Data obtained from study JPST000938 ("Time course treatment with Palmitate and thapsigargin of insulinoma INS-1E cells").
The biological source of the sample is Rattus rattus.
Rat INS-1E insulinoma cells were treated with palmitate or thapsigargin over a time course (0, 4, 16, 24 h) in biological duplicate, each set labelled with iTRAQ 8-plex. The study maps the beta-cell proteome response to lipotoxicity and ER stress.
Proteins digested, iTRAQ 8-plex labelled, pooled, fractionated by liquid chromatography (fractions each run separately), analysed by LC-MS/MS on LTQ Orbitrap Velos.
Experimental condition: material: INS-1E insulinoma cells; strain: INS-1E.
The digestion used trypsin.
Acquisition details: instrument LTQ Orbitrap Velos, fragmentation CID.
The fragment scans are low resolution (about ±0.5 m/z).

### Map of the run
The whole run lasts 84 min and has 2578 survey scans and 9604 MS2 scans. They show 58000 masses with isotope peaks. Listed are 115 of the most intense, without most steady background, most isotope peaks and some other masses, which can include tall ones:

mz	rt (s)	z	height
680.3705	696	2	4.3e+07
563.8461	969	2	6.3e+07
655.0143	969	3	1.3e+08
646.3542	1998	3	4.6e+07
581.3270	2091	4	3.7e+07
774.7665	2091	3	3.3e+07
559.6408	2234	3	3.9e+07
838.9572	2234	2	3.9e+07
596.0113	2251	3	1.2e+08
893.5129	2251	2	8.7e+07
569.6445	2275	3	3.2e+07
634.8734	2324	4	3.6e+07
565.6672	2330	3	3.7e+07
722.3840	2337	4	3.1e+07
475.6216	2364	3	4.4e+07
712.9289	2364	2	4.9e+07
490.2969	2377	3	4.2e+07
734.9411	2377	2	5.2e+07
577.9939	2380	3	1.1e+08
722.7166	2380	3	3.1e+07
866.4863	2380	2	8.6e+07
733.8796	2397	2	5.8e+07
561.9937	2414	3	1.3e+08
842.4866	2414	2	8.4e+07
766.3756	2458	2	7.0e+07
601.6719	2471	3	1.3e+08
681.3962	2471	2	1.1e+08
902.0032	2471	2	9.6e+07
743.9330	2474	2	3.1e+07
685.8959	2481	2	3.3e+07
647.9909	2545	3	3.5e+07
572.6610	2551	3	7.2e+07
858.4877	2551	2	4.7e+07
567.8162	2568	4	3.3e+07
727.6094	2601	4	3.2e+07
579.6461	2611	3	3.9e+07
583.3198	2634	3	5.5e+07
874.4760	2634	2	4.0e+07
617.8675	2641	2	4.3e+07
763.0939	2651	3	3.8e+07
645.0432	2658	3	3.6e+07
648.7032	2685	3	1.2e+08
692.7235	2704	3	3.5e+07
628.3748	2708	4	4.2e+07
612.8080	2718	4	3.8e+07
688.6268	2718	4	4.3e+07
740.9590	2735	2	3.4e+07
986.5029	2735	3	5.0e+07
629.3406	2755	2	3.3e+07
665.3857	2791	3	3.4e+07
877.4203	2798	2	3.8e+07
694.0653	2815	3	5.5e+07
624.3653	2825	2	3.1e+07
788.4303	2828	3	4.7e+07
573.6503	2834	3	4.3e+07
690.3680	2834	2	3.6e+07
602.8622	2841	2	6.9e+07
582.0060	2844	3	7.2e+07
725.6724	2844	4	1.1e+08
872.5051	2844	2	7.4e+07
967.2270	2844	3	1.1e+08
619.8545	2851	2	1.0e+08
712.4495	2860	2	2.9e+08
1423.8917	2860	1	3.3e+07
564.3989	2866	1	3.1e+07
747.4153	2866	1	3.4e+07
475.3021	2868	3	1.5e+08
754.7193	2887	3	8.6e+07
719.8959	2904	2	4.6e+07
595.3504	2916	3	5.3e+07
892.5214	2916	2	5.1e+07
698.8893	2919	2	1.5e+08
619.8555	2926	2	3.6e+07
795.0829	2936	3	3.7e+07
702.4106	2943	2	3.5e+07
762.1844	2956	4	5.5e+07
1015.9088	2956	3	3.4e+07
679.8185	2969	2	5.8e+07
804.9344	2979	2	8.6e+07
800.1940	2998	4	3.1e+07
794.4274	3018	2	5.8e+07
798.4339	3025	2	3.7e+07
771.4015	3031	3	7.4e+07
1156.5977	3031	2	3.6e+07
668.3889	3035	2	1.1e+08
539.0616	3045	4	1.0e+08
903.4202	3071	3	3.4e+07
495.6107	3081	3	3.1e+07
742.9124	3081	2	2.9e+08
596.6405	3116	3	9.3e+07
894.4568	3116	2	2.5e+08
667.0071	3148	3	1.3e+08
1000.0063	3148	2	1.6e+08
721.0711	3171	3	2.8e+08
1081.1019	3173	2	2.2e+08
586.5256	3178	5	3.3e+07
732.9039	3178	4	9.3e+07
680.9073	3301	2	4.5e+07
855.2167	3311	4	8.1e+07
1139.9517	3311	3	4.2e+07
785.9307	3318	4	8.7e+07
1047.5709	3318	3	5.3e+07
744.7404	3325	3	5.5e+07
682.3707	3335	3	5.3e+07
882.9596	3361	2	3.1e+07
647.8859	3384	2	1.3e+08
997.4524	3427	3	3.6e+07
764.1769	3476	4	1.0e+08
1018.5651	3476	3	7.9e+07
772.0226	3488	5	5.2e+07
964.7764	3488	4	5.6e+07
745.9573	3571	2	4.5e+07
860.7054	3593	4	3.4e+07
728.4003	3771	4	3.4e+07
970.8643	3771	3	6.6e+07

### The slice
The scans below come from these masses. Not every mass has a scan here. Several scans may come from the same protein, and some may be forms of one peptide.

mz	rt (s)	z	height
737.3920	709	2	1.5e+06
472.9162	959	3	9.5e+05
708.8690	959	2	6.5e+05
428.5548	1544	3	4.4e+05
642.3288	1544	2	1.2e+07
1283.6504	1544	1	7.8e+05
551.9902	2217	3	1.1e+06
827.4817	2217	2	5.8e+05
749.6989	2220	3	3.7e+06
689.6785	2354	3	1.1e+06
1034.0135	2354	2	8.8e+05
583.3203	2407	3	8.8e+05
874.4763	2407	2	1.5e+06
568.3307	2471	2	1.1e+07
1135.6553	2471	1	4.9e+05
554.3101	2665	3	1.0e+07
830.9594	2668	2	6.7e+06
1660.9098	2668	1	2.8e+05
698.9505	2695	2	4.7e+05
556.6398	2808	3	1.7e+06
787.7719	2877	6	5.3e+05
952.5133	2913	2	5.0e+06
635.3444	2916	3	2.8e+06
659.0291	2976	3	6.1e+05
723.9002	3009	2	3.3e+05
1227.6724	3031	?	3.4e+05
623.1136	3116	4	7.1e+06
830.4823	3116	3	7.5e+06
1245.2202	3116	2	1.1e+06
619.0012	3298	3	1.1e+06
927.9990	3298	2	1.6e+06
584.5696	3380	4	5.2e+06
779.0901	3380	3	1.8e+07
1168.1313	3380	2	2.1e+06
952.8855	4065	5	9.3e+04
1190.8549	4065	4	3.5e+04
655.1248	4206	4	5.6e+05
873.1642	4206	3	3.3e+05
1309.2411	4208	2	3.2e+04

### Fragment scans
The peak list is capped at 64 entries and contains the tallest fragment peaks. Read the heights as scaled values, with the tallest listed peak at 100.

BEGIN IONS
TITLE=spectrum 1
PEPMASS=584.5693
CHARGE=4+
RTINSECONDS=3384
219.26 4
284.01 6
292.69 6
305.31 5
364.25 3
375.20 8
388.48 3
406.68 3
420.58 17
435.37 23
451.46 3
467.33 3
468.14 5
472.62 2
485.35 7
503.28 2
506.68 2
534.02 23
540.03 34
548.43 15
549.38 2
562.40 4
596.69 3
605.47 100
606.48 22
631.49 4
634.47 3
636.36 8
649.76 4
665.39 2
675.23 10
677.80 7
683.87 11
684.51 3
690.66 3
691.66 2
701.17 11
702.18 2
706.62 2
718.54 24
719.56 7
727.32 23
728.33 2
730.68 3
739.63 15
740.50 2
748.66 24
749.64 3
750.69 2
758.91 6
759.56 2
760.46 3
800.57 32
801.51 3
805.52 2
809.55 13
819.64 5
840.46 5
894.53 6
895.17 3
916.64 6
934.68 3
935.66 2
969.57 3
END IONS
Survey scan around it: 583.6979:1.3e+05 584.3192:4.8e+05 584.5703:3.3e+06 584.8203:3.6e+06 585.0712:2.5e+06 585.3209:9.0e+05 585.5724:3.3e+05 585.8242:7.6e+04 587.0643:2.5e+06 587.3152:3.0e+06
Annotation: 605.47 -> y5; 800.57 -> b8-18^2; 748.66 -> y10^2; 718.54 -> y6; 727.32 -> b3; 435.37 -> y3; 606.48 -> y5 iso1; 739.63 -> y10-18^2; 548.43 -> y4; 809.55 -> b8^2; 683.87 -> y9^2; 675.23 -> y9-18^2; 719.56 -> y6 iso1; 894.53 -> b10^2; 758.91 -> b7^2; 840.46 -> b4; 819.64 -> y7; 934.68 -> y8; 969.57 -> b5; 728.33 -> b3 iso1; 935.66 -> y8 iso1
Top candidate: (itraq8)-DM(ox)C(cam)LEK(itraq8)DTLGLFLR (0.99)

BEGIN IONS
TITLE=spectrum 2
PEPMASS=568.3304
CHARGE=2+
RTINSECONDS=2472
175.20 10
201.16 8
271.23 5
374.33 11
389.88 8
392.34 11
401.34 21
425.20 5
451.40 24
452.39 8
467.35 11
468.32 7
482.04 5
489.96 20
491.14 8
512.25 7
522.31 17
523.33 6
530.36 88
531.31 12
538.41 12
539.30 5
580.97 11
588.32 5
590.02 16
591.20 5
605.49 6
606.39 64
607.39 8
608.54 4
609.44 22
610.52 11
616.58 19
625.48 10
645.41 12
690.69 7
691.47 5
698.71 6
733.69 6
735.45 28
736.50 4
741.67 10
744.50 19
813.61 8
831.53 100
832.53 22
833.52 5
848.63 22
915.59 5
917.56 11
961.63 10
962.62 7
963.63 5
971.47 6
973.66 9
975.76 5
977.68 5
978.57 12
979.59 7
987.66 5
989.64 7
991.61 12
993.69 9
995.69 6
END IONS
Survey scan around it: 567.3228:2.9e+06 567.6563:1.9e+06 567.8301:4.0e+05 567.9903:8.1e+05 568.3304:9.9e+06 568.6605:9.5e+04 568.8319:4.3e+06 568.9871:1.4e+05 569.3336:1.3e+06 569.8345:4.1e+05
Annotation: 831.53 -> b5-17; 530.36 -> y4; 606.39 -> b3; 735.45 -> b4; 832.53 -> b5-17 iso1; 848.63 -> b5; 401.34 -> y3; 744.50 -> y6; 645.41 -> y5; 531.31 -> y4 iso1; 392.34 -> b1; 961.63 -> b6; 175.20 -> y1; 607.39 -> b3 iso1; 962.62 -> b6 iso1; 588.32 -> b3-18; 271.23 -> y2-17; 736.50 -> b4 iso1
Top candidate: (itraq8)-SVDEILR (0.99)

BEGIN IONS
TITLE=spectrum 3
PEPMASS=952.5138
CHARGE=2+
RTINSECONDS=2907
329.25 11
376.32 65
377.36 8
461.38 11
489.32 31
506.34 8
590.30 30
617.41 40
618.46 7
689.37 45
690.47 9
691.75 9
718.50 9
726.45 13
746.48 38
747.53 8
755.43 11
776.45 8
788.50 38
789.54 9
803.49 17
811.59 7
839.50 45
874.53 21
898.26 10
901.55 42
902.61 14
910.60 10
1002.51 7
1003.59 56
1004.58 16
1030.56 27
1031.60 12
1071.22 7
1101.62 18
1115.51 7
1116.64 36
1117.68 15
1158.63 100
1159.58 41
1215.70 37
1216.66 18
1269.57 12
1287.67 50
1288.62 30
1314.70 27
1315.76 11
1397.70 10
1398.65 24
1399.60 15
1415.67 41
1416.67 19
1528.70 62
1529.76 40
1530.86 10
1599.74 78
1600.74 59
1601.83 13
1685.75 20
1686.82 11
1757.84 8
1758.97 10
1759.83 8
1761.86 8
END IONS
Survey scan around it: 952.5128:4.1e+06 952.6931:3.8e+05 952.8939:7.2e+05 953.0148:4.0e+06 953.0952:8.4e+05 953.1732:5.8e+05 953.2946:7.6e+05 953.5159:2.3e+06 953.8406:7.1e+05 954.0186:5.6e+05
Annotation: 1158.63 -> y11; 376.32 -> b1; 1528.70 -> y14; 1003.59 -> b7; 1287.67 -> y12; 689.37 -> y6; 901.55 -> y8; 1415.67 -> y13; 1159.58 -> y11 iso1; 1529.76 -> y14 iso1; 617.41 -> b3; 746.48 -> b4; 788.50 -> y7; 1215.70 -> b9; 1116.64 -> b8; 489.32 -> b2; 590.30 -> y5; 1288.62 -> y12 iso1; 1314.70 -> b10; 1030.56 -> y9; 1398.65 -> y13-17; 874.53 -> b6; 1416.67 -> y13 iso1; 1216.66 -> b9 iso1; 1101.62 -> y10; 803.49 -> b5; 1004.58 -> b7 iso1; 1117.68 -> b8 iso1; 1399.60 -> y13-17 iso1; 902.61 -> y8 iso1; 1031.60 -> y9 iso1; 1269.57 -> y12-18; 329.25 -> y3; 461.38 -> a2; 1315.76 -> b10 iso1; 1397.70 -> y13-18; 789.54 -> y7 iso1; 718.50 -> a4; 690.47 -> y6 iso1; 377.36 -> b1 iso1; 747.53 -> b4 iso1; 618.46 -> b3 iso1
Top candidate: (itraq8)-ALQEGAEIVVC(cam)TPGR (0.99)

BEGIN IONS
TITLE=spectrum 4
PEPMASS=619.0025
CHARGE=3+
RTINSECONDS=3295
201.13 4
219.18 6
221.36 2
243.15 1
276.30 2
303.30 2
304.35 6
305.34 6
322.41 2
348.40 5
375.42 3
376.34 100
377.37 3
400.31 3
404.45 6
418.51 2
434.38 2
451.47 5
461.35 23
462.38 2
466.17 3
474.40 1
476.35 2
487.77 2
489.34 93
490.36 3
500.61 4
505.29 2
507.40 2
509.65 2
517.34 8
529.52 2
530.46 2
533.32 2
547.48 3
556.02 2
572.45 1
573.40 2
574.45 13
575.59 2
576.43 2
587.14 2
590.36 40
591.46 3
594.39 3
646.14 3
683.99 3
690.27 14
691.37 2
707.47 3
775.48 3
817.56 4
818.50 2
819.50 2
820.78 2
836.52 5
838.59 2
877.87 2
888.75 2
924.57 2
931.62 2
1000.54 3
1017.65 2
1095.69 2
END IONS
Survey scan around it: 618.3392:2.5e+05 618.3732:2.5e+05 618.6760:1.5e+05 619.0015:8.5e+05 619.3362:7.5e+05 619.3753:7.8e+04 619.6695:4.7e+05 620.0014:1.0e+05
Annotation: 376.34 -> a1; 489.34 -> a2; 690.27 -> y6; 574.45 -> b3; 517.34 -> b2; 404.45 -> b1; 1000.54 -> b7-18; 691.37 -> y6 iso1; 575.59 -> b3 iso1
Top candidate: (itraq8)-VLGEEVSFPLTM(ox)GR (0.90)

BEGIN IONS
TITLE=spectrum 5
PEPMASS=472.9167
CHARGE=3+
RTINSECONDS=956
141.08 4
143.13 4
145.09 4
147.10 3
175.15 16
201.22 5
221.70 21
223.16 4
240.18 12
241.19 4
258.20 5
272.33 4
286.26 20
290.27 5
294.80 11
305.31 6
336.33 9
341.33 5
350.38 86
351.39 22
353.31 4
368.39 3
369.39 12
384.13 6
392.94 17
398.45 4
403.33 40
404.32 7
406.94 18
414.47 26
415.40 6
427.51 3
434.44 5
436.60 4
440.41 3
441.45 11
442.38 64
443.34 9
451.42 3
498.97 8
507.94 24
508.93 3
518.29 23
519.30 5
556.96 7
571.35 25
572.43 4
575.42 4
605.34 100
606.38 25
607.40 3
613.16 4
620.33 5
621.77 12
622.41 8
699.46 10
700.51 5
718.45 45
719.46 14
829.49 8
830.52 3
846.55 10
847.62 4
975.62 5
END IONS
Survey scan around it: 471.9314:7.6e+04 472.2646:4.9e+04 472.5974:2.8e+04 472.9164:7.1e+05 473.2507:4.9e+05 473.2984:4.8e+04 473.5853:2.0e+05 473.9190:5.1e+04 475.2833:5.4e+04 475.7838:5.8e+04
Annotation: 605.34 -> y5; 350.38 -> b3^2; 442.38 -> b1; 718.45 -> y6; 403.33 -> y3; 571.35 -> b2; 606.38 -> y5 iso1; 507.94 -> b6^2; 518.29 -> y4; 221.70 -> b1^2; 286.26 -> b2^2; 406.94 -> b4^2; 175.15 -> y1; 719.46 -> y6 iso1; 621.77 -> b8^2; 441.45 -> b5-18^2; 846.55 -> y7; 699.46 -> b3; 443.34 -> b1 iso1; 498.97 -> b6-18^2; 829.49 -> y7-17; 404.32 -> y3 iso1; 975.62 -> y8; 700.51 -> b3 iso1; 519.30 -> y4 iso1; 290.27 -> y2; 572.43 -> b2 iso1; 847.62 -> y7 iso1; 830.52 -> y7-17 iso1
Top candidate: (itraq8)-HEQISDLDR (0.99)

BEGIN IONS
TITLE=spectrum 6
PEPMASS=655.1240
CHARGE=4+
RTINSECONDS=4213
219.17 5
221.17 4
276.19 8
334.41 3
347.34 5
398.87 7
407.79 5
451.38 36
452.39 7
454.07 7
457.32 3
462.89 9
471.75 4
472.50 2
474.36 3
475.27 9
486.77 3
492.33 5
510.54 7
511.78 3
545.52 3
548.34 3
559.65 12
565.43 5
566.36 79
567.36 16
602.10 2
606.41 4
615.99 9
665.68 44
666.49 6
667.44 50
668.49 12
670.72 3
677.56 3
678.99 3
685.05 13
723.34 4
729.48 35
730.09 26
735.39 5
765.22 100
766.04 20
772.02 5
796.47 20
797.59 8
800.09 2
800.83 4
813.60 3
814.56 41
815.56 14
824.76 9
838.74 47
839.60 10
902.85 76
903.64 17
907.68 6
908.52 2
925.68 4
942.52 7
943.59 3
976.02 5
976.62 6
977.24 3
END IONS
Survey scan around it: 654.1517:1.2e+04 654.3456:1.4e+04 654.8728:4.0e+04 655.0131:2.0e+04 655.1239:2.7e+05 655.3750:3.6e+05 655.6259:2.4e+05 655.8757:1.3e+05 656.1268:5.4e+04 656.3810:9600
Annotation: 765.22 -> b11^2; 566.36 -> y2; 902.85 -> b13^2; 667.44 -> y3; 838.74 -> b12^2; 665.68 -> b9^2; 814.56 -> y4; 451.38 -> y1; 729.48 -> b10^2; 796.47 -> y4-18; 567.36 -> y2 iso1; 815.56 -> y4 iso1; 668.49 -> y3 iso1; 559.65 -> b7^2; 615.99 -> b8^2; 797.59 -> y4-18 iso1; 942.52 -> y5; 452.39 -> y1 iso1; 735.39 -> b4; 606.41 -> b3; 548.34 -> y2-18
Top candidate: (itraq8)-SVDEILRLVQAFQFTDK(itraq8) (0.99)

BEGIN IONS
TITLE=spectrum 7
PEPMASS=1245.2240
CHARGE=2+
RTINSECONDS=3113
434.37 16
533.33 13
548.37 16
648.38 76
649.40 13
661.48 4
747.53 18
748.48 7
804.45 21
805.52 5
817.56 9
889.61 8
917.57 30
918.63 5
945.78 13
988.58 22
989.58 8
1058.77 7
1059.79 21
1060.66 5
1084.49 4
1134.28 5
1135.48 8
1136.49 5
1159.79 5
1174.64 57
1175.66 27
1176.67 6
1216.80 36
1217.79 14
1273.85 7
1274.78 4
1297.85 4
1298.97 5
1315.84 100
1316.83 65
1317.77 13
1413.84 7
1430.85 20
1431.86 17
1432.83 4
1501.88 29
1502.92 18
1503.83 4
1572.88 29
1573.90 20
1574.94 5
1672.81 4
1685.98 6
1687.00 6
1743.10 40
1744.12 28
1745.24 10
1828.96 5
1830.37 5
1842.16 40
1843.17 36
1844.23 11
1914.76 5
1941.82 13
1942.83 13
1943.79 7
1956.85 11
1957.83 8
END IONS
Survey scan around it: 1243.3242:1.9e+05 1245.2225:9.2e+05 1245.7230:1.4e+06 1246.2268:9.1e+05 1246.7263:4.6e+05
Annotation: 1315.84 -> y9; 648.38 -> b3; 1316.83 -> y9 iso1; 1174.64 -> b9; 1842.16 -> y15; 1743.10 -> y14; 1843.17 -> y15 iso1; 1216.80 -> y8; 917.57 -> b6; 1572.88 -> y12; 1501.88 -> y11; 1744.12 -> y14 iso1; 1175.66 -> b9 iso1; 988.58 -> b7; 804.45 -> b5; 1059.79 -> b8; 1573.90 -> y12 iso1; 1430.85 -> y10; 1502.92 -> y11 iso1; 747.53 -> b4; 434.37 -> b1; 548.37 -> y2; 1217.79 -> y8 iso1; 533.33 -> b2; 945.78 -> y5; 649.40 -> b3 iso1; 817.56 -> y4; 889.61 -> a6; 989.58 -> b7 iso1; 1058.77 -> y6; 748.48 -> b4 iso1; 1273.85 -> b10; 1687.00 -> y13 iso1; 1685.98 -> y13; 805.52 -> b5 iso1; 1060.66 -> b8 iso1; 918.63 -> b6 iso1; 1159.79 -> y7; 1298.97 -> y9-17; 1828.96 -> b15; 1274.78 -> b10 iso1; 661.48 -> y3; 1672.81 -> b14; 1297.85 -> y9-18
Top candidate: (itraq8)-EVDVGLAADVGTLQRLPK(itraq8) (0.99)

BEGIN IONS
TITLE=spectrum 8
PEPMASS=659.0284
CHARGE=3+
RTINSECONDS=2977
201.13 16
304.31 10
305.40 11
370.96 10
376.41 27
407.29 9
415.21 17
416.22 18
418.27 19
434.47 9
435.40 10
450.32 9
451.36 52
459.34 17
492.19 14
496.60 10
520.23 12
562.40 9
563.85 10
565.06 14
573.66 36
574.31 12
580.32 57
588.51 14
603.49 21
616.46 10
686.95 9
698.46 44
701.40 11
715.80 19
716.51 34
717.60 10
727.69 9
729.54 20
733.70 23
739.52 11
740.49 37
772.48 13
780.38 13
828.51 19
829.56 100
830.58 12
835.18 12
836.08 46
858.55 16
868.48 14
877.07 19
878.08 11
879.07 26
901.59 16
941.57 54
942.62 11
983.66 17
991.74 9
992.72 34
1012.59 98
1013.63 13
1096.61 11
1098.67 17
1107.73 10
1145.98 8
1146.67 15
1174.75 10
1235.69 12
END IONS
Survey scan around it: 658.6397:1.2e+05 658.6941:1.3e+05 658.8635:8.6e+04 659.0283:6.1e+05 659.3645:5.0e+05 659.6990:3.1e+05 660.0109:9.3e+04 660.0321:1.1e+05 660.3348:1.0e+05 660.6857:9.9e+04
Annotation: 829.56 -> b5; 580.32 -> y2; 451.36 -> y1; 698.46 -> b9^2; 740.49 -> y3; 573.66 -> y6^2; 992.72 -> b6; 716.51 -> b4; 603.49 -> b3; 418.27 -> b1; 983.66 -> y5; 415.21 -> b5^2; 1146.67 -> y6; 492.19 -> y5^2; 868.48 -> y4; 830.58 -> b5 iso1; 1235.69 -> b8; 1107.73 -> b7; 717.60 -> b4 iso1; 370.96 -> y3^2; 686.95 -> y8^2; 562.40 -> y2-18
Top candidate: (itraq8)-LGQLIYDQC(cam)EK(itraq8) (0.99)

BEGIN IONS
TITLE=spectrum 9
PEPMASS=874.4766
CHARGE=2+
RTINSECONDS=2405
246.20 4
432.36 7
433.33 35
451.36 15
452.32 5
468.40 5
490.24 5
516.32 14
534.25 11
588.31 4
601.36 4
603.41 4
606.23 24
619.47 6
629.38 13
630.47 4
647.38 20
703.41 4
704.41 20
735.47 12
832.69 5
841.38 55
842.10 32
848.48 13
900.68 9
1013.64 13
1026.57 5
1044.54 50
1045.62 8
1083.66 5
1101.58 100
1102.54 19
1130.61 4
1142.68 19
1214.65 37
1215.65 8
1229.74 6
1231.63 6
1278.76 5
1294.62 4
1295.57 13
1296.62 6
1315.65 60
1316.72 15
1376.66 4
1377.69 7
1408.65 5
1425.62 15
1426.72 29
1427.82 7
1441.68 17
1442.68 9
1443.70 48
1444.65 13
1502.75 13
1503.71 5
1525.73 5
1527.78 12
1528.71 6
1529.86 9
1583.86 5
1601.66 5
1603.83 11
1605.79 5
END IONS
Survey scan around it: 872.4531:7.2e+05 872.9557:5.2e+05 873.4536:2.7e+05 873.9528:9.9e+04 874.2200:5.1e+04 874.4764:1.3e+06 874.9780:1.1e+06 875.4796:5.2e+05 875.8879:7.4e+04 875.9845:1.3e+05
Annotation: 1101.58 -> y11; 1315.65 -> y13; 1044.54 -> y10; 1214.65 -> y12; 433.33 -> b1; 606.23 -> y6; 647.38 -> b3; 704.41 -> b4; 1142.68 -> b8; 1102.54 -> y11 iso1; 516.32 -> b2-18; 1013.64 -> b7; 1502.75 -> b12; 848.48 -> y8; 629.38 -> b3-18; 735.47 -> y7; 534.25 -> b2; 900.68 -> b6; 1045.62 -> y10 iso1; 1215.65 -> y12 iso1; 432.36 -> y4; 619.47 -> a3; 1229.74 -> b9; 1083.66 -> y11-18; 1503.71 -> b12 iso1; 1026.57 -> y10-18; 246.20 -> y2; 588.31 -> y6-18
Top candidate: (itraq8)-QTLGPVLESSGEAR (0.99)

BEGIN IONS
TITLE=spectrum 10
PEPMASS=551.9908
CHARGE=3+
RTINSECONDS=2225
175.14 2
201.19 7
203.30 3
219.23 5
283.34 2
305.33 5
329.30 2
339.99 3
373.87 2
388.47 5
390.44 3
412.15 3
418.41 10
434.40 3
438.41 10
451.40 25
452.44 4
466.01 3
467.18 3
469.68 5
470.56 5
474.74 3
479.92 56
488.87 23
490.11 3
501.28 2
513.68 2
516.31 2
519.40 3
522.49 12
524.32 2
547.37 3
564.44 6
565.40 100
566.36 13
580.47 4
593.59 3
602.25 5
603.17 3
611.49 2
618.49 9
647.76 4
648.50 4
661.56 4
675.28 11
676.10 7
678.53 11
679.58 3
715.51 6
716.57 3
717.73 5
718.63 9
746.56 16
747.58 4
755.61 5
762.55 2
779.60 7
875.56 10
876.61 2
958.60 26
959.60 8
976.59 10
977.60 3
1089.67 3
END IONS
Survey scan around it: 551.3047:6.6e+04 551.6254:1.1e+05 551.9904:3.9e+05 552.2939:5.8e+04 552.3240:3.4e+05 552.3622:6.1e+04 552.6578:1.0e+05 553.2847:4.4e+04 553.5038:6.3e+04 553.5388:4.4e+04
Annotation: 565.40 -> y2; 479.92 -> b6-18^2; 958.60 -> b6-18; 451.40 -> y1; 488.87 -> b6^2; 746.56 -> b4; 566.36 -> y2 iso1; 678.53 -> y3; 418.41 -> b1; 438.41 -> b5^2; 976.59 -> b6; 875.56 -> b5; 618.49 -> b3; 779.60 -> y4; 747.58 -> b4 iso1; 452.44 -> y1 iso1; 434.40 -> y1-17; 977.60 -> b6 iso1; 1089.67 -> b7; 547.37 -> b2; 679.58 -> y3 iso1; 373.87 -> b4^2; 762.55 -> y4-17; 876.61 -> b5 iso1
Top candidate: (itraq8)-LEAQETLNK(itraq8) (0.99)

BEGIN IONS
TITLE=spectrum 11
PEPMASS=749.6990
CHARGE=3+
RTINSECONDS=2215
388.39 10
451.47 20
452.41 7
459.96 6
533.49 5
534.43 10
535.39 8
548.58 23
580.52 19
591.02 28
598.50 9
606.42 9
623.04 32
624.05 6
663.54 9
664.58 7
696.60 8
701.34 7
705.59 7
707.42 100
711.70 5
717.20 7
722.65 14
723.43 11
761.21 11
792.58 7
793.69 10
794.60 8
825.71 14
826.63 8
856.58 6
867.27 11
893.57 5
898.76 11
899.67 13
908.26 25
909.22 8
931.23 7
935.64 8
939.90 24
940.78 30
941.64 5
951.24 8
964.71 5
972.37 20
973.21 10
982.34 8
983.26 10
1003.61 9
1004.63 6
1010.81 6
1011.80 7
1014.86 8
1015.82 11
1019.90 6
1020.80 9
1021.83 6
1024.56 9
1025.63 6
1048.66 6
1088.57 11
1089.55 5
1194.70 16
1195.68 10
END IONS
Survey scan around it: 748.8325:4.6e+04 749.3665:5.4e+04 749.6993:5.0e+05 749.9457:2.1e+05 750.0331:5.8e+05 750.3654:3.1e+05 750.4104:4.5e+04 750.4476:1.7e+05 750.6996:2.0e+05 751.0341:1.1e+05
Annotation: 623.04 -> b8^2; 451.47 -> y1; 825.71 -> b11^2; 898.76 -> b12^2; 598.50 -> y2; 1003.61 -> y5; 982.34 -> b6; 696.60 -> b9^2; 452.41 -> y1 iso1; 856.58 -> y4; 1004.63 -> y5 iso1
Top candidate: (itraq8)-RM(ox)TGSEFDFEEM(ox)K(itraq8) (0.45)

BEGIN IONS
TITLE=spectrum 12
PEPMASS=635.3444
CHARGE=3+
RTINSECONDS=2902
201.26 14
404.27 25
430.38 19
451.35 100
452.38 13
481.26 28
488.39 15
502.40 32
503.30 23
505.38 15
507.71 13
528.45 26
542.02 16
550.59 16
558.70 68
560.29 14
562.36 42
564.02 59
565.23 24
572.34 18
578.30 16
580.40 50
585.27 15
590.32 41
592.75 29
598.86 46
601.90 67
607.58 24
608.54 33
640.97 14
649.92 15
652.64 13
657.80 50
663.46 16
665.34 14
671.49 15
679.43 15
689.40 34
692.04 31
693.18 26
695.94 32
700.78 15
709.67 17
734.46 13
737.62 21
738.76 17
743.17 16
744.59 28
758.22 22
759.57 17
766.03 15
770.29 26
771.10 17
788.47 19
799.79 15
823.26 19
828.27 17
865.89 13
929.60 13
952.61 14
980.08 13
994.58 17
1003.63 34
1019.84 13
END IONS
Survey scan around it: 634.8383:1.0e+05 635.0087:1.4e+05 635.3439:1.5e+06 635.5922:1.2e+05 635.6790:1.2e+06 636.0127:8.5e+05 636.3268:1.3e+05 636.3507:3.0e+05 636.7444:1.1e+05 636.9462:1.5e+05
Same neutral mass as scan 3, at another charge and at about the same time. Recurring here: that scan's b7, y5 and y6.
Annotation: 451.35 -> y8^2; 558.70 -> b8^2; 657.80 -> b10^2; 590.32 -> y5; 689.40 -> y6; 1003.63 -> b7; 608.54 -> b9^2; 502.40 -> b7^2; 430.38 -> y4; 788.47 -> y7 or b12^2; 572.34 -> y5-18; 865.89 -> b14^2
Top candidate: (itraq8)-ALQEGAEIVVC(cam)TPGR (0.90)

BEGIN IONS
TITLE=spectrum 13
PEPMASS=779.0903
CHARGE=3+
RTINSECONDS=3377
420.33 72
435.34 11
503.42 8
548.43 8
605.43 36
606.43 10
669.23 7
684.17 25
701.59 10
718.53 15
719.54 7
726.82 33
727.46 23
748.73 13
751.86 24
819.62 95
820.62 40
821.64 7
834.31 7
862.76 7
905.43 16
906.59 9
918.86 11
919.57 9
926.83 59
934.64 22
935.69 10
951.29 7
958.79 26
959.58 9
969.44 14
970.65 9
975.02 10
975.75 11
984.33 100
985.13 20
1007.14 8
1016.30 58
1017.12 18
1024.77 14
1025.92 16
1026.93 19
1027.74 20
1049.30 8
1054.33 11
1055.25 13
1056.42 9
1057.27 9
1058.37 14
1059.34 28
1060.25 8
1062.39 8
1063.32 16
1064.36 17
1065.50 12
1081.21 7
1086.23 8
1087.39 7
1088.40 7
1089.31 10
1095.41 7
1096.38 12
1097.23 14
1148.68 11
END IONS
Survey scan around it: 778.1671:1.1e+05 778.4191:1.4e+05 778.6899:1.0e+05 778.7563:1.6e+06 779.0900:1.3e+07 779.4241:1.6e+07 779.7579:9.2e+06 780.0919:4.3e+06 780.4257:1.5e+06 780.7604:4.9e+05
The same neutral mass as scan 1, in a different charge state and at about the same time. Recurring here: that scan's y3, y4, y5, y6, y7, y8, y9^2 and y10^2.
Annotation: 819.62 -> y7; 420.33 -> b1; 820.62 -> y7 iso1; 605.43 -> y5; 958.79 -> y13^2; 684.17 -> y9^2; 727.46 -> b3; 934.64 -> y8; 718.53 -> y6; 969.44 -> b5; 1024.77 -> b12^2; 748.73 -> y10^2; 435.34 -> y3; 701.59 -> b6^2 or y6-17; 606.43 -> y5 iso1; 935.69 -> y8 iso1; 548.43 -> y4; 719.54 -> y6 iso1; 951.29 -> b11^2; 1081.21 -> b13^2
Top candidate: (itraq8)-DM(ox)C(cam)LEK(itraq8)DTLGLFLR (0.99)

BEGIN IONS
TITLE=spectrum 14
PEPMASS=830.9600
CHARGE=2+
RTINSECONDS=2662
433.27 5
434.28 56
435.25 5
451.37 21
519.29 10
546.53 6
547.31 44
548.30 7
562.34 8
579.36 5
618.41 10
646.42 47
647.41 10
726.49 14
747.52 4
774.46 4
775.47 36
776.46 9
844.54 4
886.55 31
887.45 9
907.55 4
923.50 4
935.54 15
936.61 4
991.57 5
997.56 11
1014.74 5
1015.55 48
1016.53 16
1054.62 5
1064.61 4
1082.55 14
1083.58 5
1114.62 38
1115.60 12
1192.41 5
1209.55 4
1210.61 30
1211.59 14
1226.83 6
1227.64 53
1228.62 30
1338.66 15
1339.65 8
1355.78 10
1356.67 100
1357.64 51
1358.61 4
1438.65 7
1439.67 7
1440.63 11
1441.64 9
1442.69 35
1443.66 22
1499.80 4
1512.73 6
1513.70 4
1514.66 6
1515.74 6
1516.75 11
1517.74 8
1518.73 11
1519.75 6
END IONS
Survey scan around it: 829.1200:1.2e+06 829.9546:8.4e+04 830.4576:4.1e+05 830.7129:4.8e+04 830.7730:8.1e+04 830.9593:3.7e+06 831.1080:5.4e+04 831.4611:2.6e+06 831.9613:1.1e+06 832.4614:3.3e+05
Annotation: 434.28 -> b1; 1227.64 -> y7; 1015.55 -> y5; 646.42 -> b3; 547.31 -> b2; 1114.62 -> y6; 775.47 -> b4; 886.55 -> y4; 1210.61 -> b7; 1228.62 -> y7 iso1; 451.37 -> y1; 1016.53 -> y5 iso1; 935.54 -> b5; 726.49 -> y3; 1211.59 -> b7 iso1; 1082.55 -> b6; 1115.60 -> y6 iso1; 997.56 -> y5-18; 519.29 -> a2; 647.41 -> b3 iso1; 618.41 -> a3; 887.45 -> y4 iso1; 776.46 -> b4 iso1; 562.34 -> y2-17; 548.30 -> b2 iso1; 1054.62 -> a6; 1083.58 -> b6 iso1; 433.27 -> y1-18; 435.25 -> b1 iso1; 579.36 -> y2; 747.52 -> a4; 907.55 -> a5; 936.61 -> b5 iso1; 1064.61 -> b6-18
Top candidate: (itraq8)-ELVEC(cam)FQK(itraq8) (0.99)

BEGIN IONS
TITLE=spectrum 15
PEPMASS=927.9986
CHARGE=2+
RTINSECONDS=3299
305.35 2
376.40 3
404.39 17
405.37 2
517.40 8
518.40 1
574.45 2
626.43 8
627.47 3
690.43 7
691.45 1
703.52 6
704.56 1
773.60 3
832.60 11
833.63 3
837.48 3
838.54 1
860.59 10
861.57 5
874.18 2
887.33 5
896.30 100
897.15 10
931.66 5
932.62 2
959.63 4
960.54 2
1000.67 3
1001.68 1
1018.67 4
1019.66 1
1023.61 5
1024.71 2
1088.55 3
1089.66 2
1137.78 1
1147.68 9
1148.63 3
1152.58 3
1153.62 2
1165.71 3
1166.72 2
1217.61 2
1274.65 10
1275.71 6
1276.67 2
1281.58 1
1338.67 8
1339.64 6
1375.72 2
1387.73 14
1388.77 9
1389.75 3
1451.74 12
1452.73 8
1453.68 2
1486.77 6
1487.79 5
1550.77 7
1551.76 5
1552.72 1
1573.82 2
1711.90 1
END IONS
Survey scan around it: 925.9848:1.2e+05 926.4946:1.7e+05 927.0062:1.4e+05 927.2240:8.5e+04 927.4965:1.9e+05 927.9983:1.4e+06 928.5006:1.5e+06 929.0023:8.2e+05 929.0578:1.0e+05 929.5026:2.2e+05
Same neutral mass as scan 4, at another charge and at about the same time. Recurring here: that scan's b1, b2, b3 and y6.
Annotation: 404.39 -> b1; 1451.74 -> y13; 832.60 -> b5; 1147.68 -> b8-18; 1338.67 -> y12; 1452.73 -> y13 iso1; 517.40 -> b2; 690.43 -> y6; 703.52 -> b4; 1339.64 -> y12 iso1; 1023.61 -> y9; 931.66 -> b6; 1018.67 -> b7; 1148.63 -> b8-18 iso1; 376.40 -> a1; 1000.67 -> b7-18; 837.48 -> y7; 1165.71 -> b8; 1152.58 -> y10; 833.63 -> b5 iso1; 574.45 -> b3; 1166.72 -> b8 iso1; 1024.71 -> y9 iso1; 932.62 -> b6 iso1; 405.37 -> b1 iso1; 1153.62 -> y10 iso1; 1001.68 -> b7-18 iso1; 838.54 -> y7 iso1; 1019.66 -> b7 iso1; 704.56 -> b4 iso1; 518.40 -> b2 iso1; 691.45 -> y6 iso1
Top candidate: (itraq8)-VLGEEVSFPLTM(ox)GR (0.99)

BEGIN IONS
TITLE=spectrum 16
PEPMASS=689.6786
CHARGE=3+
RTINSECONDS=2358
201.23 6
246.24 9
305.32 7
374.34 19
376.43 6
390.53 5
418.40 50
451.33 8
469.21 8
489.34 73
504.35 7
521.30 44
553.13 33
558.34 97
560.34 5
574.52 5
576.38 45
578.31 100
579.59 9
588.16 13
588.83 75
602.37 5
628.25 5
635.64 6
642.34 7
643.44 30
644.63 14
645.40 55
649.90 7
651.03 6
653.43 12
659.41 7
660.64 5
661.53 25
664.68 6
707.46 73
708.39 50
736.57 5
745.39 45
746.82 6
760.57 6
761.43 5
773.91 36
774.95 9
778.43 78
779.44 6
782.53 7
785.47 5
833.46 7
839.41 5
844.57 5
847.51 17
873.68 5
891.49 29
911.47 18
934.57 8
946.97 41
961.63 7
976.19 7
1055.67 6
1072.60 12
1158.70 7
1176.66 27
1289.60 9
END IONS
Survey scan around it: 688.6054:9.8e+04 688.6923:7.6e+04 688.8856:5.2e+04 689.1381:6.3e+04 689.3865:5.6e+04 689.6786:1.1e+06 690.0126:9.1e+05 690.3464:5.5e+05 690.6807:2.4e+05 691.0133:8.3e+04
Annotation: 578.31 -> y5; 558.34 -> y12-18^2; 778.43 -> y7; 588.83 -> b10^2; 707.46 -> y6; 645.40 -> b11^2; 745.39 -> b13^2; 521.30 -> y4; 946.97 -> b17^2; 773.91 -> b14^2; 553.13 -> b9^2; 891.49 -> y8; 1176.66 -> b10; 374.34 -> y3; 911.47 -> b16^2; 847.51 -> b15^2; 1289.60 -> b11; 246.24 -> y2; 934.57 -> b6; 504.35 -> b2; 782.53 -> y16^2; 779.44 -> y7 iso1; 736.57 -> b13-18^2; 560.34 -> y5-18
Top candidate: (itraq8)-AQGM(ox)PEGGGALAEGFQAR (0.99)

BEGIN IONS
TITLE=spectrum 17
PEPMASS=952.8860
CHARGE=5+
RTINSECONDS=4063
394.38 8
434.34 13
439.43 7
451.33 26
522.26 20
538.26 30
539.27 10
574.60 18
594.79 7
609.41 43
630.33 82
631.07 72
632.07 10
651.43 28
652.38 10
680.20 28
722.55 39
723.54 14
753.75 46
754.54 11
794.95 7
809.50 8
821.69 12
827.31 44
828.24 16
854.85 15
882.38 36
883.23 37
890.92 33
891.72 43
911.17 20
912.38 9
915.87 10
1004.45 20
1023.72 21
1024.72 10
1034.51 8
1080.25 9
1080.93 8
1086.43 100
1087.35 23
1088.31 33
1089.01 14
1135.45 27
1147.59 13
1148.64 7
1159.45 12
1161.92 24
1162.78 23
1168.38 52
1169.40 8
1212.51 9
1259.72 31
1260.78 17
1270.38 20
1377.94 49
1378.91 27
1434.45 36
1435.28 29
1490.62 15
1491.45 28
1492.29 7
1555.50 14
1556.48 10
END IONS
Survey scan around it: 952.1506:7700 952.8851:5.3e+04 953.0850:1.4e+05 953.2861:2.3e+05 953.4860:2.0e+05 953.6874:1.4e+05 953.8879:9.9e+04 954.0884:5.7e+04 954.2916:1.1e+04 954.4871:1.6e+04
Annotation: 630.33 -> y9^2; 1377.94 -> b21^2; 753.75 -> y11^2; 827.31 -> y12^2; 609.41 -> y3; 722.55 -> y4; 1434.45 -> b22^2; 1088.31 -> b16^2; 890.92 -> y13^2; 1259.72 -> y9; 680.20 -> y10^2; 451.33 -> y1; 1161.92 -> b17^2; 1023.72 -> b15^2; 911.17 -> b13^2; 522.26 -> y2; 1260.78 -> y9 iso1; 1490.62 -> b23^2; 723.54 -> y4 iso1; 434.34 -> b1 or y1-17; 1147.59 -> b8; 821.69 -> y5; 1212.51 -> b18^2; 1034.51 -> b7; 1148.64 -> b8 iso1
Top candidate: (itraq8)-EGPDGC(cam)NIFIYHLPQEFTDSEILQM(ox)FVPFGHVISAK(itraq8) (0.99)

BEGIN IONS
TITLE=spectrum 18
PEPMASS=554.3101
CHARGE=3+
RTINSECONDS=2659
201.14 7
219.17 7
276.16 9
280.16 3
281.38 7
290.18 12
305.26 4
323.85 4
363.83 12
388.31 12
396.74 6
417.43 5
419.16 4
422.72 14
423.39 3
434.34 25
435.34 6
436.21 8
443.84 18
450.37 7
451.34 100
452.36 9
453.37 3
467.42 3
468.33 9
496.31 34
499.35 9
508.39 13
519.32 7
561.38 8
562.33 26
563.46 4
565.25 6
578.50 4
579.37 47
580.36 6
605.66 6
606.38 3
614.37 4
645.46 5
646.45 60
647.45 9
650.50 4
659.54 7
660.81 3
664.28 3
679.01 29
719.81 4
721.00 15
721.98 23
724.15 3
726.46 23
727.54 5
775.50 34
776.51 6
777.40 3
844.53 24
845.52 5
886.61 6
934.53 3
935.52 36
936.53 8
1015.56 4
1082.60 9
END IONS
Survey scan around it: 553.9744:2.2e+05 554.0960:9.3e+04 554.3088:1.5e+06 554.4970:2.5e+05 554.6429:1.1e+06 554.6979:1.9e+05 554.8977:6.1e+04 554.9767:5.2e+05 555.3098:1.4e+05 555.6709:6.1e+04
Same neutral mass as scan 14, at another charge and at about the same time. Recurring here: scan 14's b4, b5, b6, y1, y2, y3, y4 and y5.
Annotation: 451.34 -> y1; 646.45 -> b3; 579.37 -> y2; 935.52 -> b5; 775.50 -> b4; 562.33 -> y2-17; 434.34 -> b1 or y1-17; 726.46 -> y3; 443.84 -> y4^2; 508.39 -> y5^2; 363.83 -> y3^2; 290.18 -> y2^2; 388.31 -> b4^2; 468.33 -> b5^2; 499.35 -> y5-18^2; 647.45 -> b3 iso1; 452.36 -> y1 iso1; 1082.60 -> b6; 936.53 -> b5 iso1; 561.38 -> y2-18; 519.32 -> a2; 886.61 -> y4; 580.36 -> y2 iso1; 776.51 -> b4 iso1; 727.54 -> y3 iso1; 614.37 -> y7^2; 1015.56 -> y5; 563.46 -> y2-17 iso1
Top candidate: (itraq8)-ELVEC(cam)FQK(itraq8) (0.99)

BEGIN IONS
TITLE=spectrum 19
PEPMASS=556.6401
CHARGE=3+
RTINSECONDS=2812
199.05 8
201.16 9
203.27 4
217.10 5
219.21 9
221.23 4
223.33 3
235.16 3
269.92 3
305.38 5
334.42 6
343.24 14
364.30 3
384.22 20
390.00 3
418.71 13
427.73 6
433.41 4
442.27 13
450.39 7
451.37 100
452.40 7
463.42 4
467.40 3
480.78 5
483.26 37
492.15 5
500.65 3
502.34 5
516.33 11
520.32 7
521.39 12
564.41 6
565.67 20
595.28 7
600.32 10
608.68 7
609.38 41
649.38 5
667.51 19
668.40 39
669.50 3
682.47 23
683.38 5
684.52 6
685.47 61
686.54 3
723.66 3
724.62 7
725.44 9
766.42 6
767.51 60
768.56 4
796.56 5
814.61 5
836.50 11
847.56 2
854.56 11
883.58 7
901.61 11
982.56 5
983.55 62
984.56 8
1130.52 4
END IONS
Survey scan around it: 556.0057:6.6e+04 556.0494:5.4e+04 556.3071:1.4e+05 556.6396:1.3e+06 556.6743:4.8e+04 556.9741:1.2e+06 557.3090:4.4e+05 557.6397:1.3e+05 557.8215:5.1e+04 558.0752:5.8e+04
Annotation: 451.37 -> y1; 983.55 -> b6; 685.47 -> y3; 767.51 -> b4; 609.38 -> b8^2; 668.40 -> b3; 483.26 -> b6-18^2; 565.67 -> b7^2 or y7-18^2; 384.22 -> b4^2; 667.51 -> y3-18; 343.24 -> y3^2; 442.27 -> y5-18^2; 418.71 -> b5-18^2; 521.39 -> b2; 854.56 -> b5; 901.61 -> y5; 836.50 -> b5-18; 600.32 -> b8-18^2; 984.56 -> b6 iso1; 883.58 -> y5-18; 452.40 -> y1 iso1; 520.32 -> y2-18; 814.61 -> y4; 982.56 -> y6-18; 796.56 -> y4-18; 768.56 -> b4 iso1; 433.41 -> y1-18; 686.54 -> y3 iso1; 669.50 -> b3 iso1; 364.30 -> a1
Top candidate: (itraq8)-SEFVSEFSK(itraq8) (0.99)

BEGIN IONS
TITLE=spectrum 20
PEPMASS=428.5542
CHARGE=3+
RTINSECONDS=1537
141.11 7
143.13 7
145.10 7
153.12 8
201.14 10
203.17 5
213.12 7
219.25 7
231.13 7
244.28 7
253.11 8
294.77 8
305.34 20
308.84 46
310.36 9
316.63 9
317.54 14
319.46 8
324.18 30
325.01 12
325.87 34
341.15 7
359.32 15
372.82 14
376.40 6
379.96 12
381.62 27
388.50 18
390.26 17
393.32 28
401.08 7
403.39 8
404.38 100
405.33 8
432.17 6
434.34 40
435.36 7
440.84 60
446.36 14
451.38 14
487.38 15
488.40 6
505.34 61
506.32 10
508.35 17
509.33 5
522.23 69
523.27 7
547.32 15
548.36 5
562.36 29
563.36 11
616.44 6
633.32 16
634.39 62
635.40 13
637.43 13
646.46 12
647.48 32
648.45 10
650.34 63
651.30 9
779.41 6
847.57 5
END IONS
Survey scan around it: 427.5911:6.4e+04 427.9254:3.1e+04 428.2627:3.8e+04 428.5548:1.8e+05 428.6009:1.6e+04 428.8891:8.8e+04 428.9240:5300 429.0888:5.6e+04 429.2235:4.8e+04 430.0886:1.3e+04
Annotation: 404.38 -> b1; 522.23 -> y3; 650.34 -> y4; 634.39 -> b3; 505.34 -> b2; 440.84 -> y6^2; 325.87 -> y4^2; 393.32 -> y2; 390.26 -> y5^2; 633.32 -> y4-17; 487.38 -> b2-18; 446.36 -> b5^2; 372.82 -> b4-18^2; 635.40 -> b3 iso1; 506.32 -> b2 iso1; 651.30 -> y4 iso1; 316.63 -> y4-18^2; 405.33 -> b1 iso1; 523.27 -> y3 iso1; 779.41 -> y5; 616.44 -> b3-18; 488.40 -> b2-18 iso1; 376.40 -> a1
Top candidate: (itraq8)-VTEQEW(diox)R (0.90)

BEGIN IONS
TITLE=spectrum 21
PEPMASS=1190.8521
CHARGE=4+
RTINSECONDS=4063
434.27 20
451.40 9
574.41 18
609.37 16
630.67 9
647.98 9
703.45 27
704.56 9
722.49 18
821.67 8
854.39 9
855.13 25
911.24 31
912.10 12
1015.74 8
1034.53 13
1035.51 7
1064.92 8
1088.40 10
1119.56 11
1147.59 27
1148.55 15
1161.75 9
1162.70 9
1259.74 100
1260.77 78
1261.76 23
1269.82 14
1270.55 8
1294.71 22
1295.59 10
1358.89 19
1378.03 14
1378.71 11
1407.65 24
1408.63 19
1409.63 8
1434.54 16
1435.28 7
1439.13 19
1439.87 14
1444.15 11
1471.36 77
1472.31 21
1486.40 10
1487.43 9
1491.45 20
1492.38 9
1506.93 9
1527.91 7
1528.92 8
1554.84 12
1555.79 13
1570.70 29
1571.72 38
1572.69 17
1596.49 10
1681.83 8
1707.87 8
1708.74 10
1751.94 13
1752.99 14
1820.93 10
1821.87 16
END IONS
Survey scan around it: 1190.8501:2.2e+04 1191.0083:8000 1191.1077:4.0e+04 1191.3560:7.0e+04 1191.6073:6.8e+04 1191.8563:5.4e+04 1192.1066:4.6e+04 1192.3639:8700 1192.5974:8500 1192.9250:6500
The same neutral mass as scan 17, in a different charge state and at about the same time. Shared peaks include that scan's b17^2, b22^2, y1, y3, y4, y5, y9 and y9^2.
Annotation: 1259.74 -> y9; 1260.77 -> y9 iso1; 911.24 -> b13^2; 1570.70 -> b11; 703.45 -> b4; 1147.59 -> b8; 1407.65 -> b10; 1294.71 -> b9; 434.27 -> b1; 1408.63 -> b10 iso1; 1358.89 -> y10; 574.41 -> b8^2; 722.49 -> y4; 1434.54 -> b22^2; 609.37 -> y3; 1148.55 -> b8 iso1; 1269.82 -> b19^2; 1034.53 -> b7; 1554.84 -> b24^2; 1119.56 -> a8; 1708.74 -> b12 iso1; 1295.59 -> b9 iso1; 1820.93 -> b13; 704.56 -> b4 iso1; 1162.70 -> y8; 451.40 -> y1; 647.98 -> b9^2; 854.39 -> b12^2; 630.67 -> y9^2; 1161.75 -> b17^2; 1015.74 -> y7; 821.67 -> y5; 1707.87 -> b12; 1035.51 -> b7 iso1
Top candidate: (itraq8)-EGPDGC(cam)NIFIYHLPQEFTDSEILQM(ox)FVPFGHVISAK(itraq8) (0.99)

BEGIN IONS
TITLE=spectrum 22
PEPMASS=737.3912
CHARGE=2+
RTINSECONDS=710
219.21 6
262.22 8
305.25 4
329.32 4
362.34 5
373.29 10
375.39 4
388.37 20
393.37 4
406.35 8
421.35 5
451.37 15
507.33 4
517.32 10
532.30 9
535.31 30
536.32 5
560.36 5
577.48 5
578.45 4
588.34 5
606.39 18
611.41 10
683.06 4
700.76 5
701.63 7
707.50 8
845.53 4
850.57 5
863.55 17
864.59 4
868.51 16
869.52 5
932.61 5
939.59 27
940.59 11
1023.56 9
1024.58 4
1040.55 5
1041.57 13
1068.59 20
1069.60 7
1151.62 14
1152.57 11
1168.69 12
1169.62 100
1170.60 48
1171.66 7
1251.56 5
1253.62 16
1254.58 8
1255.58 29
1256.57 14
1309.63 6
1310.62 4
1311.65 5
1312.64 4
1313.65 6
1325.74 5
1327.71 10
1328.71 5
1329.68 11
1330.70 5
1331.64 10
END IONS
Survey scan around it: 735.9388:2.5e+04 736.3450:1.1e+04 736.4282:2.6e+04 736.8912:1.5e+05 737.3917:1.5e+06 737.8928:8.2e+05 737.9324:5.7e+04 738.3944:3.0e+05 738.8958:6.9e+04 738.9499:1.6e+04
Annotation: 535.31 -> b2; 939.59 -> y5; 1068.59 -> y6; 606.39 -> b3; 863.55 -> b5; 868.51 -> y4; 451.37 -> y1; 940.59 -> y5 iso1; 611.41 -> y2; 517.32 -> b2-18; 1023.56 -> b6; 406.35 -> b1; 1069.60 -> y6 iso1; 536.32 -> b2 iso1; 588.34 -> b3-18; 850.57 -> y4-18; 869.52 -> y4 iso1; 507.33 -> a2; 845.53 -> b5-18; 864.59 -> b5 iso1; 1024.58 -> b6 iso1
Top candidate: (itraq8)-TEAEQC(cam)K(itraq8) (0.98)

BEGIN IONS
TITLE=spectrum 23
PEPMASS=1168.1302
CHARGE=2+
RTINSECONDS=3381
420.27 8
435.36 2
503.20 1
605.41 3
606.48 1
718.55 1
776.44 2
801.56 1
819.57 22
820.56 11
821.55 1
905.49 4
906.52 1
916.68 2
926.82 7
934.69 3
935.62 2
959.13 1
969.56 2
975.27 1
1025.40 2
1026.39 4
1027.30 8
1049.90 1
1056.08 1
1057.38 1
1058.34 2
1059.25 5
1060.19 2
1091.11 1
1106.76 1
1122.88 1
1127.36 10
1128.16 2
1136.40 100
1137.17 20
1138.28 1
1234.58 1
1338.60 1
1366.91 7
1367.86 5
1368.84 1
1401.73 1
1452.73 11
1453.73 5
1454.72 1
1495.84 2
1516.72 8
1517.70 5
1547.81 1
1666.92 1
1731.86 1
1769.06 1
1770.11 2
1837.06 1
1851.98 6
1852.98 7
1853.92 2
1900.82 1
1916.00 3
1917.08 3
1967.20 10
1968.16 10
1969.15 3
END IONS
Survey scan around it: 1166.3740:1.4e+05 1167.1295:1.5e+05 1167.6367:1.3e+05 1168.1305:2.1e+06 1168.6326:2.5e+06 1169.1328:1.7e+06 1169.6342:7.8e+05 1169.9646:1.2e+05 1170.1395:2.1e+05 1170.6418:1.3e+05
The same neutral mass as scan 1, at another charge and at about the same time. Shared peaks include that scan's b5, y3, y5, y7 and y8.
Annotation: 819.57 -> y7; 820.56 -> y7 iso1; 1516.72 -> b7; 420.27 -> b1; 1366.91 -> y9; 1517.70 -> b7 iso1; 1367.86 -> y9 iso1; 934.69 -> y8; 1917.08 -> y13 iso1; 605.41 -> y5; 1916.00 -> y13; 969.56 -> b5; 935.62 -> y8 iso1; 435.36 -> y3; 606.48 -> y5 iso1
Top candidate: (itraq8)-DM(ox)C(cam)LEK(itraq8)DTLGLFLR (0.99)

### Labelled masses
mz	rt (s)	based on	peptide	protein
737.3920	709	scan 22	(itraq8)-TEAEQC(cam)K(itraq8)	Snrnp200
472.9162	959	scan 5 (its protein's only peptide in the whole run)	(itraq8)-HEQISDLDR	Tpp2 (rests on one peptide)
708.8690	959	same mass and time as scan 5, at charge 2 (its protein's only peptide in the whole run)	(itraq8)-HEQISDLDR	Tpp2 (rests on one peptide)
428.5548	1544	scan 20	(itraq8)-VTEQEW(diox)R	Cltb
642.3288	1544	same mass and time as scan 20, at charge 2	(itraq8)-VTEQEW(diox)R	Cltb
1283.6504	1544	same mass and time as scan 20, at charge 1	(itraq8)-VTEQEW(diox)R	Cltb
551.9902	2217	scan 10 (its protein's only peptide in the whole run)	(itraq8)-LEAQETLNK(itraq8)	Golim4 (rests on one peptide)
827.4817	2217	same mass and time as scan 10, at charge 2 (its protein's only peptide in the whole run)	(itraq8)-LEAQETLNK(itraq8)	Golim4 (rests on one peptide)
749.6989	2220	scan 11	(itraq8)-RM(ox)TGSEFDFEEM(ox)K(itraq8) (only a guess)	Gdi2, if the peptide is right
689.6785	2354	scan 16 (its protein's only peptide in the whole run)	(itraq8)-AQGM(ox)PEGGGALAEGFQAR	Mfn1 (rests on one peptide)
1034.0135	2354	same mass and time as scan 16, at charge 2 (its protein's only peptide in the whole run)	(itraq8)-AQGM(ox)PEGGGALAEGFQAR	Mfn1 (rests on one peptide)
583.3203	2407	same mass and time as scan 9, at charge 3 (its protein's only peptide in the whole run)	(itraq8)-QTLGPVLESSGEAR	Osbpl3 (rests on one peptide)
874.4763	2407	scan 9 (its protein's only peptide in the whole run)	(itraq8)-QTLGPVLESSGEAR	Osbpl3 (rests on one peptide)
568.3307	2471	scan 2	(itraq8)-SVDEILR	Prdx1
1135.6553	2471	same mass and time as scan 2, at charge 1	(itraq8)-SVDEILR	Prdx1
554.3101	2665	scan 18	(itraq8)-ELVEC(cam)FQK(itraq8)	Ech1
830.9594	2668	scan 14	(itraq8)-ELVEC(cam)FQK(itraq8)	Ech1
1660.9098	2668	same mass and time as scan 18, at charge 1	(itraq8)-ELVEC(cam)FQK(itraq8)	Ech1
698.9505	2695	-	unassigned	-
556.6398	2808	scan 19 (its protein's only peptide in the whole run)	(itraq8)-SEFVSEFSK(itraq8)	Syne2 (rests on one peptide)
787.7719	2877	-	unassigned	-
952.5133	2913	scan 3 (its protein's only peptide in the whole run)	(itraq8)-ALQEGAEIVVC(cam)TPGR	Ddx42 (rests on one peptide)
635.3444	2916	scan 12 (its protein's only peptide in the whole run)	(itraq8)-ALQEGAEIVVC(cam)TPGR	Ddx42 (rests on one peptide)
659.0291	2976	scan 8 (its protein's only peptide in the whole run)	(itraq8)-LGQLIYDQC(cam)EK(itraq8)	Mlkl (rests on one peptide)
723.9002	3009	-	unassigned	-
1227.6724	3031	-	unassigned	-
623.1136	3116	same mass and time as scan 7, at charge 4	(itraq8)-EVDVGLAADVGTLQRLPK(itraq8)	Ech1
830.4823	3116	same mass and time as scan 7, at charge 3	(itraq8)-EVDVGLAADVGTLQRLPK(itraq8)	Ech1
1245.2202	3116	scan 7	(itraq8)-EVDVGLAADVGTLQRLPK(itraq8)	Ech1
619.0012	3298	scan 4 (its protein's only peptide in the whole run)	(itraq8)-VLGEEVSFPLTM(ox)GR	Pde2a (rests on one peptide)
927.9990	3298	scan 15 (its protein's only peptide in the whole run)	(itraq8)-VLGEEVSFPLTM(ox)GR	Pde2a (rests on one peptide)
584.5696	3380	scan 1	(itraq8)-DM(ox)C(cam)LEK(itraq8)DTLGLFLR	Snrnp200
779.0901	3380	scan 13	(itraq8)-DM(ox)C(cam)LEK(itraq8)DTLGLFLR	Snrnp200
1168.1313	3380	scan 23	(itraq8)-DM(ox)C(cam)LEK(itraq8)DTLGLFLR	Snrnp200
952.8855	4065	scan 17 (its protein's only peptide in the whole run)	(itraq8)-EGPDGC(cam)NIFIYHLPQEFTDSEILQM(ox)FVPFGHVISAK(itraq8)	Celf3 (rests on one peptide)
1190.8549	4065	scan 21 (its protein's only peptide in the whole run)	(itraq8)-EGPDGC(cam)NIFIYHLPQEFTDSEILQM(ox)FVPFGHVISAK(itraq8)	Celf3 (rests on one peptide)
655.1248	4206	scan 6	(itraq8)-SVDEILRLVQAFQFTDK(itraq8)	Prdx1
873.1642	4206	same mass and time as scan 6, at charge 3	(itraq8)-SVDEILRLVQAFQFTDK(itraq8)	Prdx1
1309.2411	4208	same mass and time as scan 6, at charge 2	(itraq8)-SVDEILRLVQAFQFTDK(itraq8)	Prdx1

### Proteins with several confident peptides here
- Scans 1, 13, 22 and 23: 2 peptides of U5 small nuclear ribonucleoprotein 200 kDa helicase (Snrnp200, F1LNJ2, Rattus norvegicus). These scans cover residues 740-753 and 764-770 of its 2139 residues.
- Scans 2 and 6: 2 peptides of Peroxiredoxin-1 (Prdx1, Q63716, Rattus norvegicus). These scans cover residues 152-168 of its 199 residues.
- Scans 7, 14 and 18: 2 peptides of Delta(3,5)-Delta(2,4)-dienoyl-CoA isomerase, mitochondrial (Ech1, Q62651, Rattus norvegicus). These scans cover residues 87-94 and 196-213 of its 327 residues.